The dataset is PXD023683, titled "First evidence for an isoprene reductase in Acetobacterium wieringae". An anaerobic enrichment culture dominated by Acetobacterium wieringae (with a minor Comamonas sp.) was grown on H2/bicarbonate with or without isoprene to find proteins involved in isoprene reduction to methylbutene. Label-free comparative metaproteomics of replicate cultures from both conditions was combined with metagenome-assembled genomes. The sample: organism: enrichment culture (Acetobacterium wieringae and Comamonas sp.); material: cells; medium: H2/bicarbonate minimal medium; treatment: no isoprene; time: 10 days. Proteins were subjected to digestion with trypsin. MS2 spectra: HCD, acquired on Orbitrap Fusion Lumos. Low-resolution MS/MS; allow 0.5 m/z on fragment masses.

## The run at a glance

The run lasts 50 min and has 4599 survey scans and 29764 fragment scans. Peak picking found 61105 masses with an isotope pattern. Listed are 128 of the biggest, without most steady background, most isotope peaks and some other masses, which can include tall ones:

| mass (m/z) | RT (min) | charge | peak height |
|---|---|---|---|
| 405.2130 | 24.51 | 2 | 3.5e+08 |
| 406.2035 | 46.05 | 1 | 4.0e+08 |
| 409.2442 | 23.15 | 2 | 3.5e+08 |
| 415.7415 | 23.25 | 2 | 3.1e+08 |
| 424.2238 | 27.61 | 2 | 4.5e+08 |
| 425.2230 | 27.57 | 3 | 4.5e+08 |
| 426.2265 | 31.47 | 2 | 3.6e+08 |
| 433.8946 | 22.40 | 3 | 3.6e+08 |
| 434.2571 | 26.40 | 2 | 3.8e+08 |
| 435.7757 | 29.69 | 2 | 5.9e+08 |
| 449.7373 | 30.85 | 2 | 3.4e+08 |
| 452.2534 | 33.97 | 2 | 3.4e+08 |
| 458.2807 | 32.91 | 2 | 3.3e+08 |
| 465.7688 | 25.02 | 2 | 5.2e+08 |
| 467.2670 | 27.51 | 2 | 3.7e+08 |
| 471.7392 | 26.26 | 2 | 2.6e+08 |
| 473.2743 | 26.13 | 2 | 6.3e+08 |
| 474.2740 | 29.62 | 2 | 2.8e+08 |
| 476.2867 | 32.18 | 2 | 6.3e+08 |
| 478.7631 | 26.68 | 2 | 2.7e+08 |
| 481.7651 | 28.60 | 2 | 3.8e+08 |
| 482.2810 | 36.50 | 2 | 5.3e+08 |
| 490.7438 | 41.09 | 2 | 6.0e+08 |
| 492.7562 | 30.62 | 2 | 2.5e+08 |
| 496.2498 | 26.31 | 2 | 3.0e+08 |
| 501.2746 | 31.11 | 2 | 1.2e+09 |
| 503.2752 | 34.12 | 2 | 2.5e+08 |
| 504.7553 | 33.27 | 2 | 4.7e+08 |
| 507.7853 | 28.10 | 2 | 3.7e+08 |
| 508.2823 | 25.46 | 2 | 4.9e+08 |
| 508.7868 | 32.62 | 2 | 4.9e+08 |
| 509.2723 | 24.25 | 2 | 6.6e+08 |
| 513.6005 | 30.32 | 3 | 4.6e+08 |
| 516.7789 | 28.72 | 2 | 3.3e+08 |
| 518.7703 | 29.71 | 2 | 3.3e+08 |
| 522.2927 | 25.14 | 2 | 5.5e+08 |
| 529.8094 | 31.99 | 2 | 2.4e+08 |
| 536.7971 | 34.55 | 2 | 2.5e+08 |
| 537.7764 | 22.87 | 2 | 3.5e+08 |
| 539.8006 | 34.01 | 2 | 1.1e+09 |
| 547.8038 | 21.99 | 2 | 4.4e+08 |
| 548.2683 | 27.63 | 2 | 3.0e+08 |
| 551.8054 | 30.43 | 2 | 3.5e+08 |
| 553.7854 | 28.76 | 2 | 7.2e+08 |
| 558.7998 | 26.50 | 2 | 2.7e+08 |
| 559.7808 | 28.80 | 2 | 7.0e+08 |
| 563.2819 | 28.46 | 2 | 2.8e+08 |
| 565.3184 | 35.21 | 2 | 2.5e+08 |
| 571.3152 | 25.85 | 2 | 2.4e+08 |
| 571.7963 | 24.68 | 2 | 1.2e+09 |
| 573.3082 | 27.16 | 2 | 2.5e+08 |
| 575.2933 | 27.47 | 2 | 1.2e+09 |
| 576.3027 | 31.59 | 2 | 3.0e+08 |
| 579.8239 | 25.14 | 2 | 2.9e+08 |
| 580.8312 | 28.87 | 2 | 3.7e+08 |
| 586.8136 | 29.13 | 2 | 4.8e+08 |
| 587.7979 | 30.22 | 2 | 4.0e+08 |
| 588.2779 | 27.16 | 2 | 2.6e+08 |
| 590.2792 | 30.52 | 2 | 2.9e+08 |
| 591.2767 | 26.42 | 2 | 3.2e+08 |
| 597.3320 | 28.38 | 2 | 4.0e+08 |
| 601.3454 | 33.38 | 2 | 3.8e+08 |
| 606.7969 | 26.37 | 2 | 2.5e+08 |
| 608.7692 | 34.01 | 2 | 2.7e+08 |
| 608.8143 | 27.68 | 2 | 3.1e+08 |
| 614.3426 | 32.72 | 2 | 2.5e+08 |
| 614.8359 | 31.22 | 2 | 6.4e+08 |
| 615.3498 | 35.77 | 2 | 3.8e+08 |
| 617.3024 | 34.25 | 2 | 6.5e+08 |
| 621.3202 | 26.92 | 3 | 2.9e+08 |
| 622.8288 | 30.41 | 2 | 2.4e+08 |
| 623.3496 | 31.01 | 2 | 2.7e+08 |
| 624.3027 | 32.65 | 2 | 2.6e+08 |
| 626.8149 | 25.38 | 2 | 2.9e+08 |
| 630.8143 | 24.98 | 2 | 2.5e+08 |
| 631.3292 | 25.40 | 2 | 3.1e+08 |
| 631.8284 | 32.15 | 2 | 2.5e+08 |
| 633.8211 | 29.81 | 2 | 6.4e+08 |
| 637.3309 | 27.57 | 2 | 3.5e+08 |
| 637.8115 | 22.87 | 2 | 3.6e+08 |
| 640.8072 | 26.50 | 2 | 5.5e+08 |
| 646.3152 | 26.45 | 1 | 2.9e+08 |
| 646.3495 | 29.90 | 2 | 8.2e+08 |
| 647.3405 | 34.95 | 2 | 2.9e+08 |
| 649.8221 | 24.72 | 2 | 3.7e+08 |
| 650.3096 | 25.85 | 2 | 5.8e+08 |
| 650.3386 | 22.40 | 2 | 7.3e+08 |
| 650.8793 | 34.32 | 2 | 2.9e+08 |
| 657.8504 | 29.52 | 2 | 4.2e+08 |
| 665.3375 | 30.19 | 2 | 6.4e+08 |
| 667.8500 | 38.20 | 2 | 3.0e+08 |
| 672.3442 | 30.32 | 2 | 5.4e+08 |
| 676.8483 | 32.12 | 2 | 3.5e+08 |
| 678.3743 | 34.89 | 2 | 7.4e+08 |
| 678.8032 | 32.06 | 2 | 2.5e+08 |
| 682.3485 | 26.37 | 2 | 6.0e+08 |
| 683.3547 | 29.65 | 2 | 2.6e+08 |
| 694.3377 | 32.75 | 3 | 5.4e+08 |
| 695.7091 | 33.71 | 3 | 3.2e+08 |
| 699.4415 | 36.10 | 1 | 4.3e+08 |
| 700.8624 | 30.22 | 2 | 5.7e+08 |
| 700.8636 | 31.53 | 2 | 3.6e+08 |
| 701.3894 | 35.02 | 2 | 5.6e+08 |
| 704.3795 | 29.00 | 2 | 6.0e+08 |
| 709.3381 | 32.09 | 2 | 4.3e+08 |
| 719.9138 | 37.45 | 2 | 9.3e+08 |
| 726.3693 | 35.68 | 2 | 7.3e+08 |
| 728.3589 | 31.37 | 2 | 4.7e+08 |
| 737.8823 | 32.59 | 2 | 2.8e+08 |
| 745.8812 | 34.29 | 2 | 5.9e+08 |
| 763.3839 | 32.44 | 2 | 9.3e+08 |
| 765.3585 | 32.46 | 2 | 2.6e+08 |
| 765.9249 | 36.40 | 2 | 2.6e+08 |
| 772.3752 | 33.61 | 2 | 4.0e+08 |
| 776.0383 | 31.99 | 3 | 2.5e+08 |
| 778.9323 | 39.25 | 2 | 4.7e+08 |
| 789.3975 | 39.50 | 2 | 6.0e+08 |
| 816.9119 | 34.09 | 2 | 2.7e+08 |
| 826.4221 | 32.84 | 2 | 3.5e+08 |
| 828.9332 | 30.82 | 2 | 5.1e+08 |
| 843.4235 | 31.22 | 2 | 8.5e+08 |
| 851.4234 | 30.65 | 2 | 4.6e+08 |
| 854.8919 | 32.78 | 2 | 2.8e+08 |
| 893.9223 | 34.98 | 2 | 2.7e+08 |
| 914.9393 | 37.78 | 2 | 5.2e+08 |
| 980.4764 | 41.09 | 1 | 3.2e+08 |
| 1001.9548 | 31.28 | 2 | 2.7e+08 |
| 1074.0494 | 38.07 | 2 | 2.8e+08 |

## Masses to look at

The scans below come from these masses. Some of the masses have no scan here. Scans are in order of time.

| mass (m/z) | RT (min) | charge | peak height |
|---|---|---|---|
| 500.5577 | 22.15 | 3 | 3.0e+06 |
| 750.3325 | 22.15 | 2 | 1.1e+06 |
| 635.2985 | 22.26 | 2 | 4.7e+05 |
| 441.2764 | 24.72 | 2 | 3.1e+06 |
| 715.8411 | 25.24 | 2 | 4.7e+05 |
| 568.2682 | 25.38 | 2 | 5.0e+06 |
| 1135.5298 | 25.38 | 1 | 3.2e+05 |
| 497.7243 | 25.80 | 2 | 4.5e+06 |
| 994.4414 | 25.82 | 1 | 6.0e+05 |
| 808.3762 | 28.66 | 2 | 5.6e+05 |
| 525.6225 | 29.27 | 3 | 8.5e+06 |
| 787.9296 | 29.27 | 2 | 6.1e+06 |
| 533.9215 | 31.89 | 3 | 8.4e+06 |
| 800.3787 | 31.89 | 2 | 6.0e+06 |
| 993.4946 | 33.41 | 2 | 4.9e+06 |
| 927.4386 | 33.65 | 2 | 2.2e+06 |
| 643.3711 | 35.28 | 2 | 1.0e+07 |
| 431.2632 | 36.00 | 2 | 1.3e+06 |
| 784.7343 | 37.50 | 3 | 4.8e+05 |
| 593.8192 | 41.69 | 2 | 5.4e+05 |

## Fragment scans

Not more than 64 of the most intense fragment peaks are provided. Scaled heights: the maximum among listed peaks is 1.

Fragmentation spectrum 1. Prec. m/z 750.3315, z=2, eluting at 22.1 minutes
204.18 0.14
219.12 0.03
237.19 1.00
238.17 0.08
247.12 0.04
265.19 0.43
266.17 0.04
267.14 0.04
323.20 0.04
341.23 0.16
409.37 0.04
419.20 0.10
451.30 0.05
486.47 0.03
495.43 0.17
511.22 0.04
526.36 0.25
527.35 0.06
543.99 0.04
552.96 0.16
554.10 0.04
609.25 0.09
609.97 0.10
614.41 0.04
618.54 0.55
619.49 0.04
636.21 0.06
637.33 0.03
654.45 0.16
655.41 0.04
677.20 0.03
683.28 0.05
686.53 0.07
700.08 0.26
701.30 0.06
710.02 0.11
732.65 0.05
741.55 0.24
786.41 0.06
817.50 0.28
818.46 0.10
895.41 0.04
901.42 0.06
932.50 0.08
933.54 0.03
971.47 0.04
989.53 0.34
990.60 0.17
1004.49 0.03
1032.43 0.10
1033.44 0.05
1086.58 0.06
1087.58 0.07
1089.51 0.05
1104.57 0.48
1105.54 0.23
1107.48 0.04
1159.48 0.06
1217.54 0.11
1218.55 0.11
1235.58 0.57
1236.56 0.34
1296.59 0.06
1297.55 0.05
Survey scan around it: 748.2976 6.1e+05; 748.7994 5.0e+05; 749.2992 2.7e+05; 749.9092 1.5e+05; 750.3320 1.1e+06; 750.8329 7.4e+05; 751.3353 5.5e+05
Shortlist:
1. TYMDGDYKGQHGK	99%
Marked peaks: 237.19 a2; 1235.58 y11; 618.54 y11++; 1104.57 y10; 265.19 b2; 989.53 y9; 1236.56 y11 isotope; 817.50 y7; 700.08 y12++; 526.36 y5; 741.55 p-H2O++; 1105.54 y10 isotope; 990.60 y9 isotope; 495.43 y9++; 341.23 y3; 552.96 y10++; 654.45 y6; 204.18 y2; 1217.54 y11-H2O; 818.46 y7 isotope; 932.50 y8; 1087.58 y10-NH3; 1086.58 y10-H2O; 1159.48 b10; 527.35 y5 isotope; 1296.59 b11; 451.30 y4-H2O; 683.28 b6; 1297.55 b11 isotope; 511.22 b4; 247.12 b2-H2O; 409.37 y7++; 323.20 y3-H2O; 655.41 y6 isotope; 971.47 y9-H2O; 933.54 y8 isotope

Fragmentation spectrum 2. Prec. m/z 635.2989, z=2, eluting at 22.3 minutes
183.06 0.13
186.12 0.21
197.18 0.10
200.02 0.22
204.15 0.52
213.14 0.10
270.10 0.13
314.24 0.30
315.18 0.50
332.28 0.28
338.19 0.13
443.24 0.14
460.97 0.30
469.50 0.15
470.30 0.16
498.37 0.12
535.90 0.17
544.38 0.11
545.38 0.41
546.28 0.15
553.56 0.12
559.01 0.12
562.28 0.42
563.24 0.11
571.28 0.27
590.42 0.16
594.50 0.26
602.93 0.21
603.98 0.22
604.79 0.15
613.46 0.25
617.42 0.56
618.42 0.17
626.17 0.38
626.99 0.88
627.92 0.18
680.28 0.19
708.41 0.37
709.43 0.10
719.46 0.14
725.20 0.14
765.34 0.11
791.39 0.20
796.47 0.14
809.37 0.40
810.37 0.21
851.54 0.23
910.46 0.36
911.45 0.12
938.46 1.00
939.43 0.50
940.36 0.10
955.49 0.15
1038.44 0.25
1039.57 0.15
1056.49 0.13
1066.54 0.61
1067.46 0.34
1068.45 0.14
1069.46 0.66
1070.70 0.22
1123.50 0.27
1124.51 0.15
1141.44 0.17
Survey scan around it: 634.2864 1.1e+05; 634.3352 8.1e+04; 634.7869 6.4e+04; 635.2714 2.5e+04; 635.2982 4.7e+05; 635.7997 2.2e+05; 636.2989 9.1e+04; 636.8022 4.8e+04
Shortlist:
1. GREMAYTEQGK	99%
Marked peaks: 938.46 b8; 1066.54 b9; 204.15 y2; 939.43 b8 isotope; 315.18 a3; 562.28 y5; 545.38 b5; 809.37 b7; 626.17 p-H2O++; 708.41 b6; 910.46 y8-NH3 or a8; 1067.46 b9 isotope; 314.24 y3-H2O; 332.28 y3; 1123.50 b10; 810.37 b7 isotope; 186.12 a2 or y2-H2O; 791.39 b7-H2O; 1124.51 b10 isotope; 546.28 b5 isotope; 796.47 y7; 443.24 y4-H2O; 1056.49 y9; 563.24 y5 isotope; 197.18 b2-NH3; 709.43 b6 isotope

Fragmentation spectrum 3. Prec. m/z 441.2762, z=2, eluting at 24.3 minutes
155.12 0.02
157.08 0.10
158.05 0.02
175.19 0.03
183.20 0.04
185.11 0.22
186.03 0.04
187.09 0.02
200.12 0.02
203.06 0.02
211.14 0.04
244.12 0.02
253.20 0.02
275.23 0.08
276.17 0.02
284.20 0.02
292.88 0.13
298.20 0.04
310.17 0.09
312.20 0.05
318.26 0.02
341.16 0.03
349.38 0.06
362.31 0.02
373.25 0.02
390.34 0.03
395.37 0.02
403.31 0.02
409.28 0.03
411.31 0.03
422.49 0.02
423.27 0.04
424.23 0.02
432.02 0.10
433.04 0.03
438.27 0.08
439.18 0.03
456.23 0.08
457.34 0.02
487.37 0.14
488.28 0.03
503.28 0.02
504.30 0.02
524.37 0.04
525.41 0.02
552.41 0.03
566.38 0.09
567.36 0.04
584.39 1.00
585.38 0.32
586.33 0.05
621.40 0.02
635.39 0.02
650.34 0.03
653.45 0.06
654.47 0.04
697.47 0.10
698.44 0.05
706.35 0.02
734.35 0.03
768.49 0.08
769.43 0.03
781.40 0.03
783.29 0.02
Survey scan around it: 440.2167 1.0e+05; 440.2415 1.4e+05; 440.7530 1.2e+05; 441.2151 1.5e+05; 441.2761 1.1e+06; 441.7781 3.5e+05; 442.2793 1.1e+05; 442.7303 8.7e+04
Shortlist:
1. LAIPPDKK	99%
Marked peaks: 584.39 y5; 585.38 y5 isotope; 185.11 b2; 487.37 y4; 292.88 y5++; 697.47 y6; 157.08 a2; 566.38 y5-H2O; 275.23 y2; 768.49 y7; 698.44 y6 isotope; 298.20 b3; 769.43 y7 isotope; 488.28 y4 isotope; 390.34 y3; 373.25 y3-NH3; 395.37 b4

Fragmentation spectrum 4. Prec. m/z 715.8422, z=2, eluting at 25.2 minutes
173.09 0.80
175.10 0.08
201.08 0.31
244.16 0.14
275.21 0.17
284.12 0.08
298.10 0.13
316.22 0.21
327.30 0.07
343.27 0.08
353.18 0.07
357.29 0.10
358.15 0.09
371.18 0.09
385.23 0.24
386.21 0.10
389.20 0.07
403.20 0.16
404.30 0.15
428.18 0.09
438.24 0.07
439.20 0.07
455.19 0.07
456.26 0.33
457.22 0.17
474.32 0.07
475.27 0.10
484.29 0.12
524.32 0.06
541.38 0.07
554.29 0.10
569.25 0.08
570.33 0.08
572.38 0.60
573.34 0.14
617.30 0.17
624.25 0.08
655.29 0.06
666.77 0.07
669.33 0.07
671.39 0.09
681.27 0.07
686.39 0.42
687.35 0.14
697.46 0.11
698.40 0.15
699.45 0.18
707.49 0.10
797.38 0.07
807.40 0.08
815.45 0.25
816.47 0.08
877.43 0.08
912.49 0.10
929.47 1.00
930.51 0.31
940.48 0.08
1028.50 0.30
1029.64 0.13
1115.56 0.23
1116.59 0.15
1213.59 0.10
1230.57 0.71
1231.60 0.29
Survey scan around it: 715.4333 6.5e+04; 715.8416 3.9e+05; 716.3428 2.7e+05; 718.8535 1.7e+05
Shortlist:
1. SIDSVNENPAEGAK	99%
Marked peaks: 929.47 y9; 173.09 a2; 1230.57 y12; 572.38 y6; 686.39 y7; 456.26 y9-H2O++; 201.08 b2; 930.51 y9 isotope; 1028.50 y10; 1231.60 y12 isotope; 815.45 y8; 385.23 b4-H2O; 1115.56 y11; 316.22 b3; 275.21 y3; 403.20 b4; 1116.59 y11 isotope; 404.30 y4; 687.35 y7 isotope; 573.34 y6 isotope; 298.10 b3-H2O; 1029.64 y10 isotope; 484.29 b5-H2O; 1213.59 b12; 912.49 y9-NH3; 554.29 y6-H2O; 475.27 y5; 816.47 y8 isotope; 474.32 a5; 797.38 y8-H2O; 669.33 y7-NH3

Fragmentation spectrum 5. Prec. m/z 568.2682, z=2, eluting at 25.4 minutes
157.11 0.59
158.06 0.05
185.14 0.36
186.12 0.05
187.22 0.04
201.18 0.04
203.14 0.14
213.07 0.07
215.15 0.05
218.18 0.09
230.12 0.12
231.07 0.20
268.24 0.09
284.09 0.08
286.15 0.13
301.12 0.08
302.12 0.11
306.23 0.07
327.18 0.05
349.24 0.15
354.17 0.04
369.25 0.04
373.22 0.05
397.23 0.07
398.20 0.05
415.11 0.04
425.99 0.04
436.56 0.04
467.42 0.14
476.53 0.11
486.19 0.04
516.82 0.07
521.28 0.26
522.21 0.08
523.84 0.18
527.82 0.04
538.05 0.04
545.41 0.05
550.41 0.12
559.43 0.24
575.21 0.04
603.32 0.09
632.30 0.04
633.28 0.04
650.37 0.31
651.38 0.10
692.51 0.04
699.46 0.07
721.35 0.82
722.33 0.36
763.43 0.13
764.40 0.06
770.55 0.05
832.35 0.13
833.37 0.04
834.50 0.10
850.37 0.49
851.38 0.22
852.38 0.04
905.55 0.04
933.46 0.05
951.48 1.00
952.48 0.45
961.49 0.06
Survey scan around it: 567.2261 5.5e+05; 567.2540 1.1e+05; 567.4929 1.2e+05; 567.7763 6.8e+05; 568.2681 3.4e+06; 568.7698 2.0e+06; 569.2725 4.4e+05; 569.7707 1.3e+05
Shortlist:
1. ALTEAEGDMAK	99%
Marked peaks: 951.48 y9; 721.35 y7; 157.11 a2; 850.37 y8; 952.48 y9 isotope; 185.14 b2; 722.33 y7 isotope; 650.37 y6; 521.28 y5; 559.43 p-H2O++; 851.38 y8 isotope; 523.84 y10-H2O++; 349.24 y3; 467.42 y9-H2O++; 832.35 y8-H2O; 286.15 b3; 476.53 y9++; 651.38 y6 isotope; 268.24 b3-H2O; 218.18 y2; 522.21 y5 isotope; 397.23 b4-H2O; 961.49 a10; 933.46 y9-H2O; 201.18 y2-NH3; 633.28 y6-NH3; 632.30 y6-H2O; 486.19 b5; 415.11 b4

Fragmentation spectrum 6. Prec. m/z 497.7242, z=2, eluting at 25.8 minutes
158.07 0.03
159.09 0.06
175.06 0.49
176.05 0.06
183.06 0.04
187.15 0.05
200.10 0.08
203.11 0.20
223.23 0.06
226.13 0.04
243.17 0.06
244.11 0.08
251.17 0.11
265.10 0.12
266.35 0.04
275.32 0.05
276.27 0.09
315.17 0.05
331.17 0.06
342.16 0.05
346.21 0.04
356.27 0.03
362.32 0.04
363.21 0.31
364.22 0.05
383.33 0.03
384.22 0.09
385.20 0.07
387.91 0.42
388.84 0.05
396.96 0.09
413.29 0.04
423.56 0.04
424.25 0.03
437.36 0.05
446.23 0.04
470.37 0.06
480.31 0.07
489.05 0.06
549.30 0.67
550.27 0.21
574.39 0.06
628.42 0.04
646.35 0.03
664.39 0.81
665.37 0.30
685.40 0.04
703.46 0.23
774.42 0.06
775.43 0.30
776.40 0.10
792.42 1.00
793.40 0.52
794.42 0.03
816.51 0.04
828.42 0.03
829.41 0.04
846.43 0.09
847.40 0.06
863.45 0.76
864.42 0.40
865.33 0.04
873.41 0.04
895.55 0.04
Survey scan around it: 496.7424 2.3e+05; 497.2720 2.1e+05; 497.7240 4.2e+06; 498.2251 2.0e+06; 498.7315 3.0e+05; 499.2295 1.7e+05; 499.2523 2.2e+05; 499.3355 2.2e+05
Shortlist:
1. MAQDWSTR	99%
Marked peaks: 792.42 y6; 664.39 y5; 863.45 y7; 549.30 y4; 793.40 y6 isotope; 175.06 y1 or a2; 864.42 y7 isotope; 363.21 y3; 665.37 y5 isotope; 550.27 y4 isotope; 203.11 b2; 846.43 y7-NH3; 396.96 y6++; 276.27 y2; 774.42 y6-H2O; 331.17 b3; 159.09 imm W; 847.40 y7-NH3 isotope; 364.22 y3 isotope; 446.23 b4; 346.21 y3-NH3; 646.35 y5-H2O

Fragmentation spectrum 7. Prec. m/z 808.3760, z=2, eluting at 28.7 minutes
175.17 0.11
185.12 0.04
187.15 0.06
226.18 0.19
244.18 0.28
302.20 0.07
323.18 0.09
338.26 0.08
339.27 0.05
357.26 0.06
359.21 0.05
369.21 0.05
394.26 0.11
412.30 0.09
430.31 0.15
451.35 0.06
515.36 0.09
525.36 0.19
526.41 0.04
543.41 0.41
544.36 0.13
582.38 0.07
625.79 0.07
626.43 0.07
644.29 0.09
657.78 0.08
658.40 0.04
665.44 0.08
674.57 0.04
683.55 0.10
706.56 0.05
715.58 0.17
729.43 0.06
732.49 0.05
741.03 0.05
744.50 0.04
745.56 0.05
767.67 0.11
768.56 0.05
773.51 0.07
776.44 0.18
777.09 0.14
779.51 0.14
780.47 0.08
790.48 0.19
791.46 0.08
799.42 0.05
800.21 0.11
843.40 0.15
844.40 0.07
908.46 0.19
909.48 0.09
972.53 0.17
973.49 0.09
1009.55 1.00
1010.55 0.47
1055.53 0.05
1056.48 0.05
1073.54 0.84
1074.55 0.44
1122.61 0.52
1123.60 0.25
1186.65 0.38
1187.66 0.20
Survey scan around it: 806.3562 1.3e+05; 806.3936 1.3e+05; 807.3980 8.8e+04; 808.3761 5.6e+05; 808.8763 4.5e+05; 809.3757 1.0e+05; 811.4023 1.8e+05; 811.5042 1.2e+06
Shortlist:
1. ADDKITENM(+15.99)MLYR	80%
2. ADDKITENMM(+15.99)LYR	20%
Marked peaks (first sequence): 1073.54 y8; 1074.55 y8 isotope; 543.41 b5; 1186.65 y9; 1187.66 y9 isotope; 525.36 b5-H2O; 715.58 y11++; 972.53 y7; 430.31 b4; 843.40 y6; 544.36 b5 isotope; 175.17 y1; 644.29 b6; 412.30 b4-H2O; 973.49 y7 isotope; 515.36 a5; 338.26 y2; 302.20 b3; 626.43 b6-H2O; 582.38 y4; 773.51 b7; 844.40 y6 isotope; 187.15 b2; 729.43 y5; 451.35 y3; 799.42 p-H2O++; 745.56 a7; 1056.48 y8-NH3; 1055.53 y8-H2O

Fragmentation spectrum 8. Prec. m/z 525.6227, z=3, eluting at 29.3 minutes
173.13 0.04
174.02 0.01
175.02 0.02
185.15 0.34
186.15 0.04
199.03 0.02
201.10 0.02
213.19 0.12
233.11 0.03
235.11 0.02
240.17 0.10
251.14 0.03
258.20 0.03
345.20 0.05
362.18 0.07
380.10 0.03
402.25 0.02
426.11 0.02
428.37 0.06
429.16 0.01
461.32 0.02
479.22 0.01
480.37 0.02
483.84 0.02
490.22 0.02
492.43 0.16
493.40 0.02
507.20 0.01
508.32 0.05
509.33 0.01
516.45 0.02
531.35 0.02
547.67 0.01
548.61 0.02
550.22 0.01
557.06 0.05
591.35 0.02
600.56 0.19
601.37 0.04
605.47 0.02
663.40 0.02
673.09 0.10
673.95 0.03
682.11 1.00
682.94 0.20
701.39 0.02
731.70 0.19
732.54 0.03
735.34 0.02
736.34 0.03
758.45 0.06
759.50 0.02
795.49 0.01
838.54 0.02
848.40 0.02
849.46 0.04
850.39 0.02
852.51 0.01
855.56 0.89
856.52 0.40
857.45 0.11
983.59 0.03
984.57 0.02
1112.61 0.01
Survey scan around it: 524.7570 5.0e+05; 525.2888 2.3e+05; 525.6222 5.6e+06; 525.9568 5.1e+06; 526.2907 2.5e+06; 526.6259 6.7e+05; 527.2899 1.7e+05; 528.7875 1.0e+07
Shortlist:
1. IVYSEKPGGLENLR	99%
Marked peaks: 682.11 y12++; 855.56 y8; 856.52 y8 isotope; 185.15 a2; 731.70 y13++; 600.56 y11++; 492.43 y9++; 213.19 b2; 673.09 y12-H2O++; 758.45 y7; 428.37 y8++; 557.06 y10++; 983.59 y9; 701.39 y6; 175.02 y1; 759.50 y7 isotope

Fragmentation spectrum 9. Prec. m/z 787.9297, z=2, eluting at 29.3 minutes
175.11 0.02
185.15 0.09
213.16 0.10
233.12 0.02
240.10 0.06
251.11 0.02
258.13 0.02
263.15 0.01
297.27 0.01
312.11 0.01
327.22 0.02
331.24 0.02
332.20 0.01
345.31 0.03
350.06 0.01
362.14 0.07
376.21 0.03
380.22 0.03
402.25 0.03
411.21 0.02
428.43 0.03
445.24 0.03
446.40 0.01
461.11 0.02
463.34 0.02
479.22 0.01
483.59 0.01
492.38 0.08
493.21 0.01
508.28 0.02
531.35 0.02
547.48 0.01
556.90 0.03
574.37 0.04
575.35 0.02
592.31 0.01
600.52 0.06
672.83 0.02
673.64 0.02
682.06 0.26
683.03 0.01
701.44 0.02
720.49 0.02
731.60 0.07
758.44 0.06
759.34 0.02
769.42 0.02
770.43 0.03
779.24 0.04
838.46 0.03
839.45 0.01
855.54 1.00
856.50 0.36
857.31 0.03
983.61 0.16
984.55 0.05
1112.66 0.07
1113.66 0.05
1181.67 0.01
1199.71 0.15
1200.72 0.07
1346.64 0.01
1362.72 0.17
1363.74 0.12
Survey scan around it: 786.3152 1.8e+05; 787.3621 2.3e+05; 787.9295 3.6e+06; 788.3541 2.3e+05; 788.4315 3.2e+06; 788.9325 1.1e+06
The same neutral mass as scan 8, in a different charge state and at about the same time. The peaks in common include that scan's y8, y8++, y9, y9++, y10++, y11++, y12++ and y13++.
Shortlist:
1. IVYSEKPGGLENLR	99%
Marked peaks: 855.54 y8; 856.50 y8 isotope; 682.06 y12++; 1362.72 y12; 983.61 y9; 1199.71 y11; 1363.74 y12 isotope; 213.16 b2; 185.15 a2; 492.38 y9++; 731.60 y13++; 1112.66 y10; 1200.72 y11 isotope; 600.52 y11++; 758.44 y7; 984.55 y9 isotope; 1113.66 y10 isotope; 574.37 b5-H2O; 838.46 y8-NH3; 556.90 y10++; 376.21 b3; 402.25 y3; 445.24 b4-H2O; 428.43 y8++; 701.44 y6; 463.34 b4; 175.11 y1; 759.34 y7 isotope; 531.35 y4; 592.31 b5; 1181.67 y11-H2O; 839.45 y8-NH3 isotope

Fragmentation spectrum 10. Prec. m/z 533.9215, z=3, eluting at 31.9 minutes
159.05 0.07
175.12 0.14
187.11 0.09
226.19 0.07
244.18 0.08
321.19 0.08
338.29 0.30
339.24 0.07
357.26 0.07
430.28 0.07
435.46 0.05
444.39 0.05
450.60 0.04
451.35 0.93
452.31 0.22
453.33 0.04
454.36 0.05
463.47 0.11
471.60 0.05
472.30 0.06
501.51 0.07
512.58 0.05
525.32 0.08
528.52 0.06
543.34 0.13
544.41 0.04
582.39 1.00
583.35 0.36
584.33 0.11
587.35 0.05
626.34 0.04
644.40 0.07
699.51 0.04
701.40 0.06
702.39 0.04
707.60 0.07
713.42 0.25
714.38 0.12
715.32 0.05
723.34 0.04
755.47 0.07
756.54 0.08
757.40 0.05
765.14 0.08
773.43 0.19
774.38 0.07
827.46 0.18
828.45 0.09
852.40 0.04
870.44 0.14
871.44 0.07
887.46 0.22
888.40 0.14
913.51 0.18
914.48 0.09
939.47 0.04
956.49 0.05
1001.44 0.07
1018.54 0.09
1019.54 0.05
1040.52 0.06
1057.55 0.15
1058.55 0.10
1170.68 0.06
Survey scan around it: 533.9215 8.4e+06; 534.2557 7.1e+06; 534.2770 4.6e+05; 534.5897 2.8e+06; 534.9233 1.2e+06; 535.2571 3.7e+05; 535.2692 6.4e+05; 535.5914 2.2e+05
Shortlist:
1. ADDKITENMMLYR	99%
Marked peaks: 582.39 y4; 451.35 y3; 583.35 y4 isotope; 338.29 y2; 713.42 y5; 887.46 b8; 452.31 y3 isotope; 773.43 b7; 827.46 y6; 1057.55 y8; 888.40 b8 isotope; 175.12 y1; 870.44 b8-NH3; 543.34 b5; 714.38 y5 isotope; 1058.55 y8 isotope; 1018.54 b9; 187.11 b2; 828.45 y6 isotope; 525.32 b5-H2O; 321.19 y2-NH3; 765.14 y12++; 644.40 b6; 774.38 b7 isotope; 226.19 y3++; 755.47 b7-H2O; 430.28 b4; 871.44 b8-NH3 isotope; 357.26 y5++; 1001.44 b9-NH3; 707.60 y11++; 159.05 a2; 1040.52 y8-NH3; 1170.68 y9; 1019.54 b9 isotope; 444.39 b8++; 956.49 y7; 626.34 b6-H2O; 544.41 b5 isotope; 939.47 y7-NH3

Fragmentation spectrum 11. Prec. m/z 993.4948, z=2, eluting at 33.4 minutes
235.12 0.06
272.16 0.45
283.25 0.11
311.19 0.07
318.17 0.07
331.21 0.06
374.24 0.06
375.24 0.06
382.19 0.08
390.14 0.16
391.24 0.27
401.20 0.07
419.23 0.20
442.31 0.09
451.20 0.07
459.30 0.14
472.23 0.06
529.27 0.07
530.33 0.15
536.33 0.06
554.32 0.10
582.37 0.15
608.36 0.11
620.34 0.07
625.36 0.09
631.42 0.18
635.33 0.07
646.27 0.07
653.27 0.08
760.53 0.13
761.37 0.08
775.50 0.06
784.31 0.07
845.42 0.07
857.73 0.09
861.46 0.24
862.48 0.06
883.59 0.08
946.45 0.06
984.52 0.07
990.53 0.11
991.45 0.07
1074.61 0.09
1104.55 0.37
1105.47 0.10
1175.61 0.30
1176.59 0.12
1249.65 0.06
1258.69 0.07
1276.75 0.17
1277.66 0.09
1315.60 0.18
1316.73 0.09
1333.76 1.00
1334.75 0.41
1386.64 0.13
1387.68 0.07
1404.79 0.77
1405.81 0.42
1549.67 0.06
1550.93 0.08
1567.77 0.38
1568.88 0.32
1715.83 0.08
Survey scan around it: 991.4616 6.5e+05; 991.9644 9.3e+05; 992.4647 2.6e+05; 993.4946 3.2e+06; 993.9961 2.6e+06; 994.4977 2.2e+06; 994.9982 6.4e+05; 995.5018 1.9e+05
Shortlist:
1. TGLFYAGTANETETAQAIK	99%
Marked peaks: 1333.76 y13; 1404.79 y14; 272.16 b3; 1405.81 y14 isotope; 1334.75 y13 isotope; 1567.77 y15; 1104.55 y10; 1568.88 y15 isotope; 1175.61 y11; 391.24 a4; 861.46 y8; 419.23 b4; 1315.60 y13-H2O; 631.42 y6; 1276.75 y12; 530.33 y5; 582.37 b5; 459.30 y4; 1386.64 y14-H2O; 760.53 y7; 1176.59 y11 isotope; 990.53 y9; 1105.47 y10 isotope; 554.32 a5; 625.36 a6; 1316.73 y13-H2O isotope; 1277.66 y12 isotope; 442.31 y4-NH3; 653.27 b6; 761.37 y7 isotope; 635.33 b6-H2O; 401.20 b4-H2O; 1258.69 y12-H2O; 984.52 p-H2O++; 991.45 y9 isotope; 784.31 y15++; 862.48 y8 isotope; 775.50 y15-H2O++; 331.21 y3; 1549.67 y15-H2O

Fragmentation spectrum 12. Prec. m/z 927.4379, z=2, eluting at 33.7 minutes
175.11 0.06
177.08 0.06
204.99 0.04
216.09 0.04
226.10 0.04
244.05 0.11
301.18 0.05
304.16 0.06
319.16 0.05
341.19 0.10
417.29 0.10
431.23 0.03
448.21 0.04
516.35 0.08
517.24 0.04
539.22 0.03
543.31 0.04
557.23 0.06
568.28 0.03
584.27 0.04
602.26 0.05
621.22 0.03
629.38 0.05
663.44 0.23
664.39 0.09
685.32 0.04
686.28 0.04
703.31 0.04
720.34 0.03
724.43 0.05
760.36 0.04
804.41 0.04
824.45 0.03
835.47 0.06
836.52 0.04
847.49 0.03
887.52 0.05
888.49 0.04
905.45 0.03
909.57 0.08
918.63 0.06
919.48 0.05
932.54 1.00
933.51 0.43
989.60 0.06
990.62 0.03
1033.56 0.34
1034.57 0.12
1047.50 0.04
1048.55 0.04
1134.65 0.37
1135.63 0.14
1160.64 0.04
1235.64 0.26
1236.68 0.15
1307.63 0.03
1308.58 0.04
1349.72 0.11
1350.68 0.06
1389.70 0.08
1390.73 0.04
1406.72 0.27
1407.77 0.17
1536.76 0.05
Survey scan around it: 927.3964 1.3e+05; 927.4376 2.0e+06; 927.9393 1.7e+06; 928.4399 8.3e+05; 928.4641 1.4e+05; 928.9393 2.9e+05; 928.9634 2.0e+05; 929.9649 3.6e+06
Shortlist:
1. GFNEGNTTTPGDFVIER	99%
Marked peaks: 932.54 y8; 933.51 y8 isotope; 1134.65 y10; 1033.56 y9; 1406.72 y13; 1235.64 y11; 663.44 y5; 1407.77 y13 isotope; 1236.68 y11 isotope; 1135.63 y10 isotope; 1034.57 y9 isotope; 1349.72 y12; 417.29 y3; 664.39 y5 isotope; 516.35 y4; 1389.70 y13-NH3; 175.11 y1; 304.16 y2; 1350.68 y12 isotope; 835.47 y7; 918.63 p-H2O++; 177.08 a2; 301.18 b3-H2O; 602.26 b6-NH3; 319.16 b3; 703.31 b7-NH3; 1048.55 a11; 448.21 b4; 204.99 b2; 836.52 y7 isotope; 760.36 y6-H2O; 804.41 b8-NH3; 1390.73 y13-NH3 isotope; 431.23 b4-NH3; 905.45 b9-NH3; 720.34 b7

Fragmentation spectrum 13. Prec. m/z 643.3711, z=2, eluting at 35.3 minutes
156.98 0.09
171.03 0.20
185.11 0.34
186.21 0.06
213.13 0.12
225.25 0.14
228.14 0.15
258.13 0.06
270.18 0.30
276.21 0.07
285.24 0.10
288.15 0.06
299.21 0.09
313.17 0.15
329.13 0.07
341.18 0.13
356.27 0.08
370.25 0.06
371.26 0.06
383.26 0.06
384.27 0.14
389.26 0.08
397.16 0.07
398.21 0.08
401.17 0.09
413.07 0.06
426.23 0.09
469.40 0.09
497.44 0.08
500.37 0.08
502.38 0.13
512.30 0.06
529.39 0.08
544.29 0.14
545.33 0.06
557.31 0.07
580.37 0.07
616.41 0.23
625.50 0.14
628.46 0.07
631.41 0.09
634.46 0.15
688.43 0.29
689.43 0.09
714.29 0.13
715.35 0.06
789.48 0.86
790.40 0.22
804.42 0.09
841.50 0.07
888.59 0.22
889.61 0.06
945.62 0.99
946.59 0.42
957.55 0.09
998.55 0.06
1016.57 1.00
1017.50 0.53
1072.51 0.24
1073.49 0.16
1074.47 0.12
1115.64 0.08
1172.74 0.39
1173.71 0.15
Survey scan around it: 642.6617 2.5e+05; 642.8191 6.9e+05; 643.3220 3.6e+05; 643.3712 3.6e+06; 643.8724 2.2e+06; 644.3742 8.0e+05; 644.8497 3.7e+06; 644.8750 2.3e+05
Shortlist:
1. IGVAGVTGELLEK	99%
Marked peaks: 1016.57 y10; 945.62 y9; 789.48 y7; 1017.50 y10 isotope; 946.59 y9 isotope; 1172.74 y12; 270.18 b3; 688.43 y6; 888.59 y8; 790.40 y7 isotope; 171.03 b2; 1173.71 y12 isotope; 634.46 p-H2O++; 313.17 a4; 502.38 y4; 341.18 b4; 631.41 y5; 689.43 y6 isotope; 469.40 a6; 389.26 y3; 1115.64 y11; 497.44 b6; 398.21 b5; 276.21 y2; 580.37 b7-H2O; 258.13 y2-H2O; 370.25 a5; 889.61 y8 isotope; 998.55 y10-H2O

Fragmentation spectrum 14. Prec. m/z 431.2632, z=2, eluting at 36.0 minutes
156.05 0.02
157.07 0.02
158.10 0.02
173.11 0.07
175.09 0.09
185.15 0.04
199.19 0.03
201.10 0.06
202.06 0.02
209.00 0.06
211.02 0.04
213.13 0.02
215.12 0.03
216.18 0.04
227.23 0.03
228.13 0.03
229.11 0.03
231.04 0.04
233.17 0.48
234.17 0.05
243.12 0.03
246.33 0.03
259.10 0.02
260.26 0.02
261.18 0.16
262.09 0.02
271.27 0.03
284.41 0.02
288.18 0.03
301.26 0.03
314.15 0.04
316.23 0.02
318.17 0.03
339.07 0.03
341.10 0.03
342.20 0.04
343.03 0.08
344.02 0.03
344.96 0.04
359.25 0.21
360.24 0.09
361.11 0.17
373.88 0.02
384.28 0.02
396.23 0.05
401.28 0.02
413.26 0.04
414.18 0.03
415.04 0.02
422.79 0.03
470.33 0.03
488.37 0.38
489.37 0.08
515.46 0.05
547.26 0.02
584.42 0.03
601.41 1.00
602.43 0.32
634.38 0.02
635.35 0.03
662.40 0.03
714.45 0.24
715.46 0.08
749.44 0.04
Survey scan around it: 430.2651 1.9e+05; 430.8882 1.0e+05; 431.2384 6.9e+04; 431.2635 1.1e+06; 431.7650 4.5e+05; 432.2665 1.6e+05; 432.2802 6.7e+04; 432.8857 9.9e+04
Shortlist:
1. M(+15.99)LVELLK	40%
2. LFVALGGGK	30%
Marked peaks (first sequence): 601.41 y5; 233.17 a2; 714.45 y6; 261.18 b2; 360.24 b3; 715.46 b6; 342.20 b3-H2O; 243.12 b2-H2O; 260.26 y2

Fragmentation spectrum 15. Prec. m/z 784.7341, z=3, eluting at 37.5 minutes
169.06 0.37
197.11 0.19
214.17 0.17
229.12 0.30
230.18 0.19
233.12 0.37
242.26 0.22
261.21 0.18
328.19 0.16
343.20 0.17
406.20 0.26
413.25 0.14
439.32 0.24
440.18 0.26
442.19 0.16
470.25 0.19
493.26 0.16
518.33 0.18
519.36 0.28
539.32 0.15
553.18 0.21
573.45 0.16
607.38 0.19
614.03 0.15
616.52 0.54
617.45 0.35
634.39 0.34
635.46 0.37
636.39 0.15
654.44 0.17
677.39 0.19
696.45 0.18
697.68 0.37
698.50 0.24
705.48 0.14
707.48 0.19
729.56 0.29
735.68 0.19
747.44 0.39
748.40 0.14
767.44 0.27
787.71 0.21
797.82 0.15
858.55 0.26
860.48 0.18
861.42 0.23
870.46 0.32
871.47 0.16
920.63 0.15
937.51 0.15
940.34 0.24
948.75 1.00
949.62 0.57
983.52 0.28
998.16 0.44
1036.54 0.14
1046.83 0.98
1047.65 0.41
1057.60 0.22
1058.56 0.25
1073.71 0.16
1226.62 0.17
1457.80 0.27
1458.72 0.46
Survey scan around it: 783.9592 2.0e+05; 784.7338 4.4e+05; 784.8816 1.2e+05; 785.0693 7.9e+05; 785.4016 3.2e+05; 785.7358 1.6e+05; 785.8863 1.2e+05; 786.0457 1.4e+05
Shortlist:
1. FLPVGPFHPENEQIIDISGDK	99%
Marked peaks: 948.75 y17++; 1046.83 y19++; 616.52 y11++; 998.16 y18++; 747.44 y7; 233.12 a2; 634.39 y6; 729.56 y13++; 519.36 y5; 1457.80 y13; 406.20 y4; 439.32 b4-H2O; 261.21 b2; 614.03 y16+++; 797.82 y14++; 748.40 y7 isotope

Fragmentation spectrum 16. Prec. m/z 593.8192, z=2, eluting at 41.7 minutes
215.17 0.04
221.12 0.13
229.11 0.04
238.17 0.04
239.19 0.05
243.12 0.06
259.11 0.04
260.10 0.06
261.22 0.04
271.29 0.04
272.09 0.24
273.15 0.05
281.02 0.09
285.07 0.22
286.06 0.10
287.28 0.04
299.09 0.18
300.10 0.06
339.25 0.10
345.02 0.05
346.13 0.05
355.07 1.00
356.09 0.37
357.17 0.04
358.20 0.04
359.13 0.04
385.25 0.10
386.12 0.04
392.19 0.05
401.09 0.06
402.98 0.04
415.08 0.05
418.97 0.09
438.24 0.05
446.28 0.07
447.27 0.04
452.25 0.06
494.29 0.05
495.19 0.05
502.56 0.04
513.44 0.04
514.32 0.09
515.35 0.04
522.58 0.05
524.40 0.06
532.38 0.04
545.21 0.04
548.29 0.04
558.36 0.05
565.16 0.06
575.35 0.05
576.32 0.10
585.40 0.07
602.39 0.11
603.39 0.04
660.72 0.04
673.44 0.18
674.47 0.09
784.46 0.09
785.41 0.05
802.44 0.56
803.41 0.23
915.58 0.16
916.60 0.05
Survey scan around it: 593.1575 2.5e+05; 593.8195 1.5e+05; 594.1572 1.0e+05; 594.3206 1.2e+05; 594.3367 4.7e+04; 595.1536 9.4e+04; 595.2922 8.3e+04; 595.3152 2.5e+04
Shortlist:
1. (+43.01)-DLIEAGVDALK	80%
Marked peaks: 802.44 y8; 272.09 b2; 803.41 y8 isotope; 673.44 y7; 915.58 y9; 602.39 y6; 385.25 b3; 784.46 y8-H2O; 514.32 b4; 674.47 y7 isotope; 446.28 y4; 916.60 y9 isotope; 603.39 y6 isotope

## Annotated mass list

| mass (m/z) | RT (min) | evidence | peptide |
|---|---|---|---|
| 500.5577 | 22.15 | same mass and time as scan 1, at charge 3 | TYMDGDYKGQHGK |
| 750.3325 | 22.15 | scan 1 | TYMDGDYKGQHGK |
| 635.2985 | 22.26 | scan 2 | GREMAYTEQGK |
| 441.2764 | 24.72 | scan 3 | LAIPPDKK |
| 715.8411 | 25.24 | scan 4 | SIDSVNENPAEGAK |
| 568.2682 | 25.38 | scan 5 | ALTEAEGDMAK |
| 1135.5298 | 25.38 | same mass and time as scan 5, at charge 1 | ALTEAEGDMAK |
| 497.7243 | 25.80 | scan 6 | MAQDWSTR |
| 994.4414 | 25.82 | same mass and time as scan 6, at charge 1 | MAQDWSTR |
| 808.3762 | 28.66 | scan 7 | ADDKITENM(+15.99)MLYR (site uncertain) |
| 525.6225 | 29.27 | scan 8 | IVYSEKPGGLENLR |
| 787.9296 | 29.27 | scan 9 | IVYSEKPGGLENLR |
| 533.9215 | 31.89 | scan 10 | ADDKITENMMLYR |
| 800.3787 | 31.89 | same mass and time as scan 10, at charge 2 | ADDKITENMMLYR |
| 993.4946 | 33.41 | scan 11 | TGLFYAGTANETETAQAIK |
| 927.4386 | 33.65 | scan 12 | GFNEGNTTTPGDFVIER |
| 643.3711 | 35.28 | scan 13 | IGVAGVTGELLEK |
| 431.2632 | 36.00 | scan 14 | M(+15.99)LVELLK (only a guess) |
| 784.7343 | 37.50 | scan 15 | FLPVGPFHPENEQIIDISGDK |
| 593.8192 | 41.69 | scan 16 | (+43.01)-DLIEAGVDALK (uncertain) |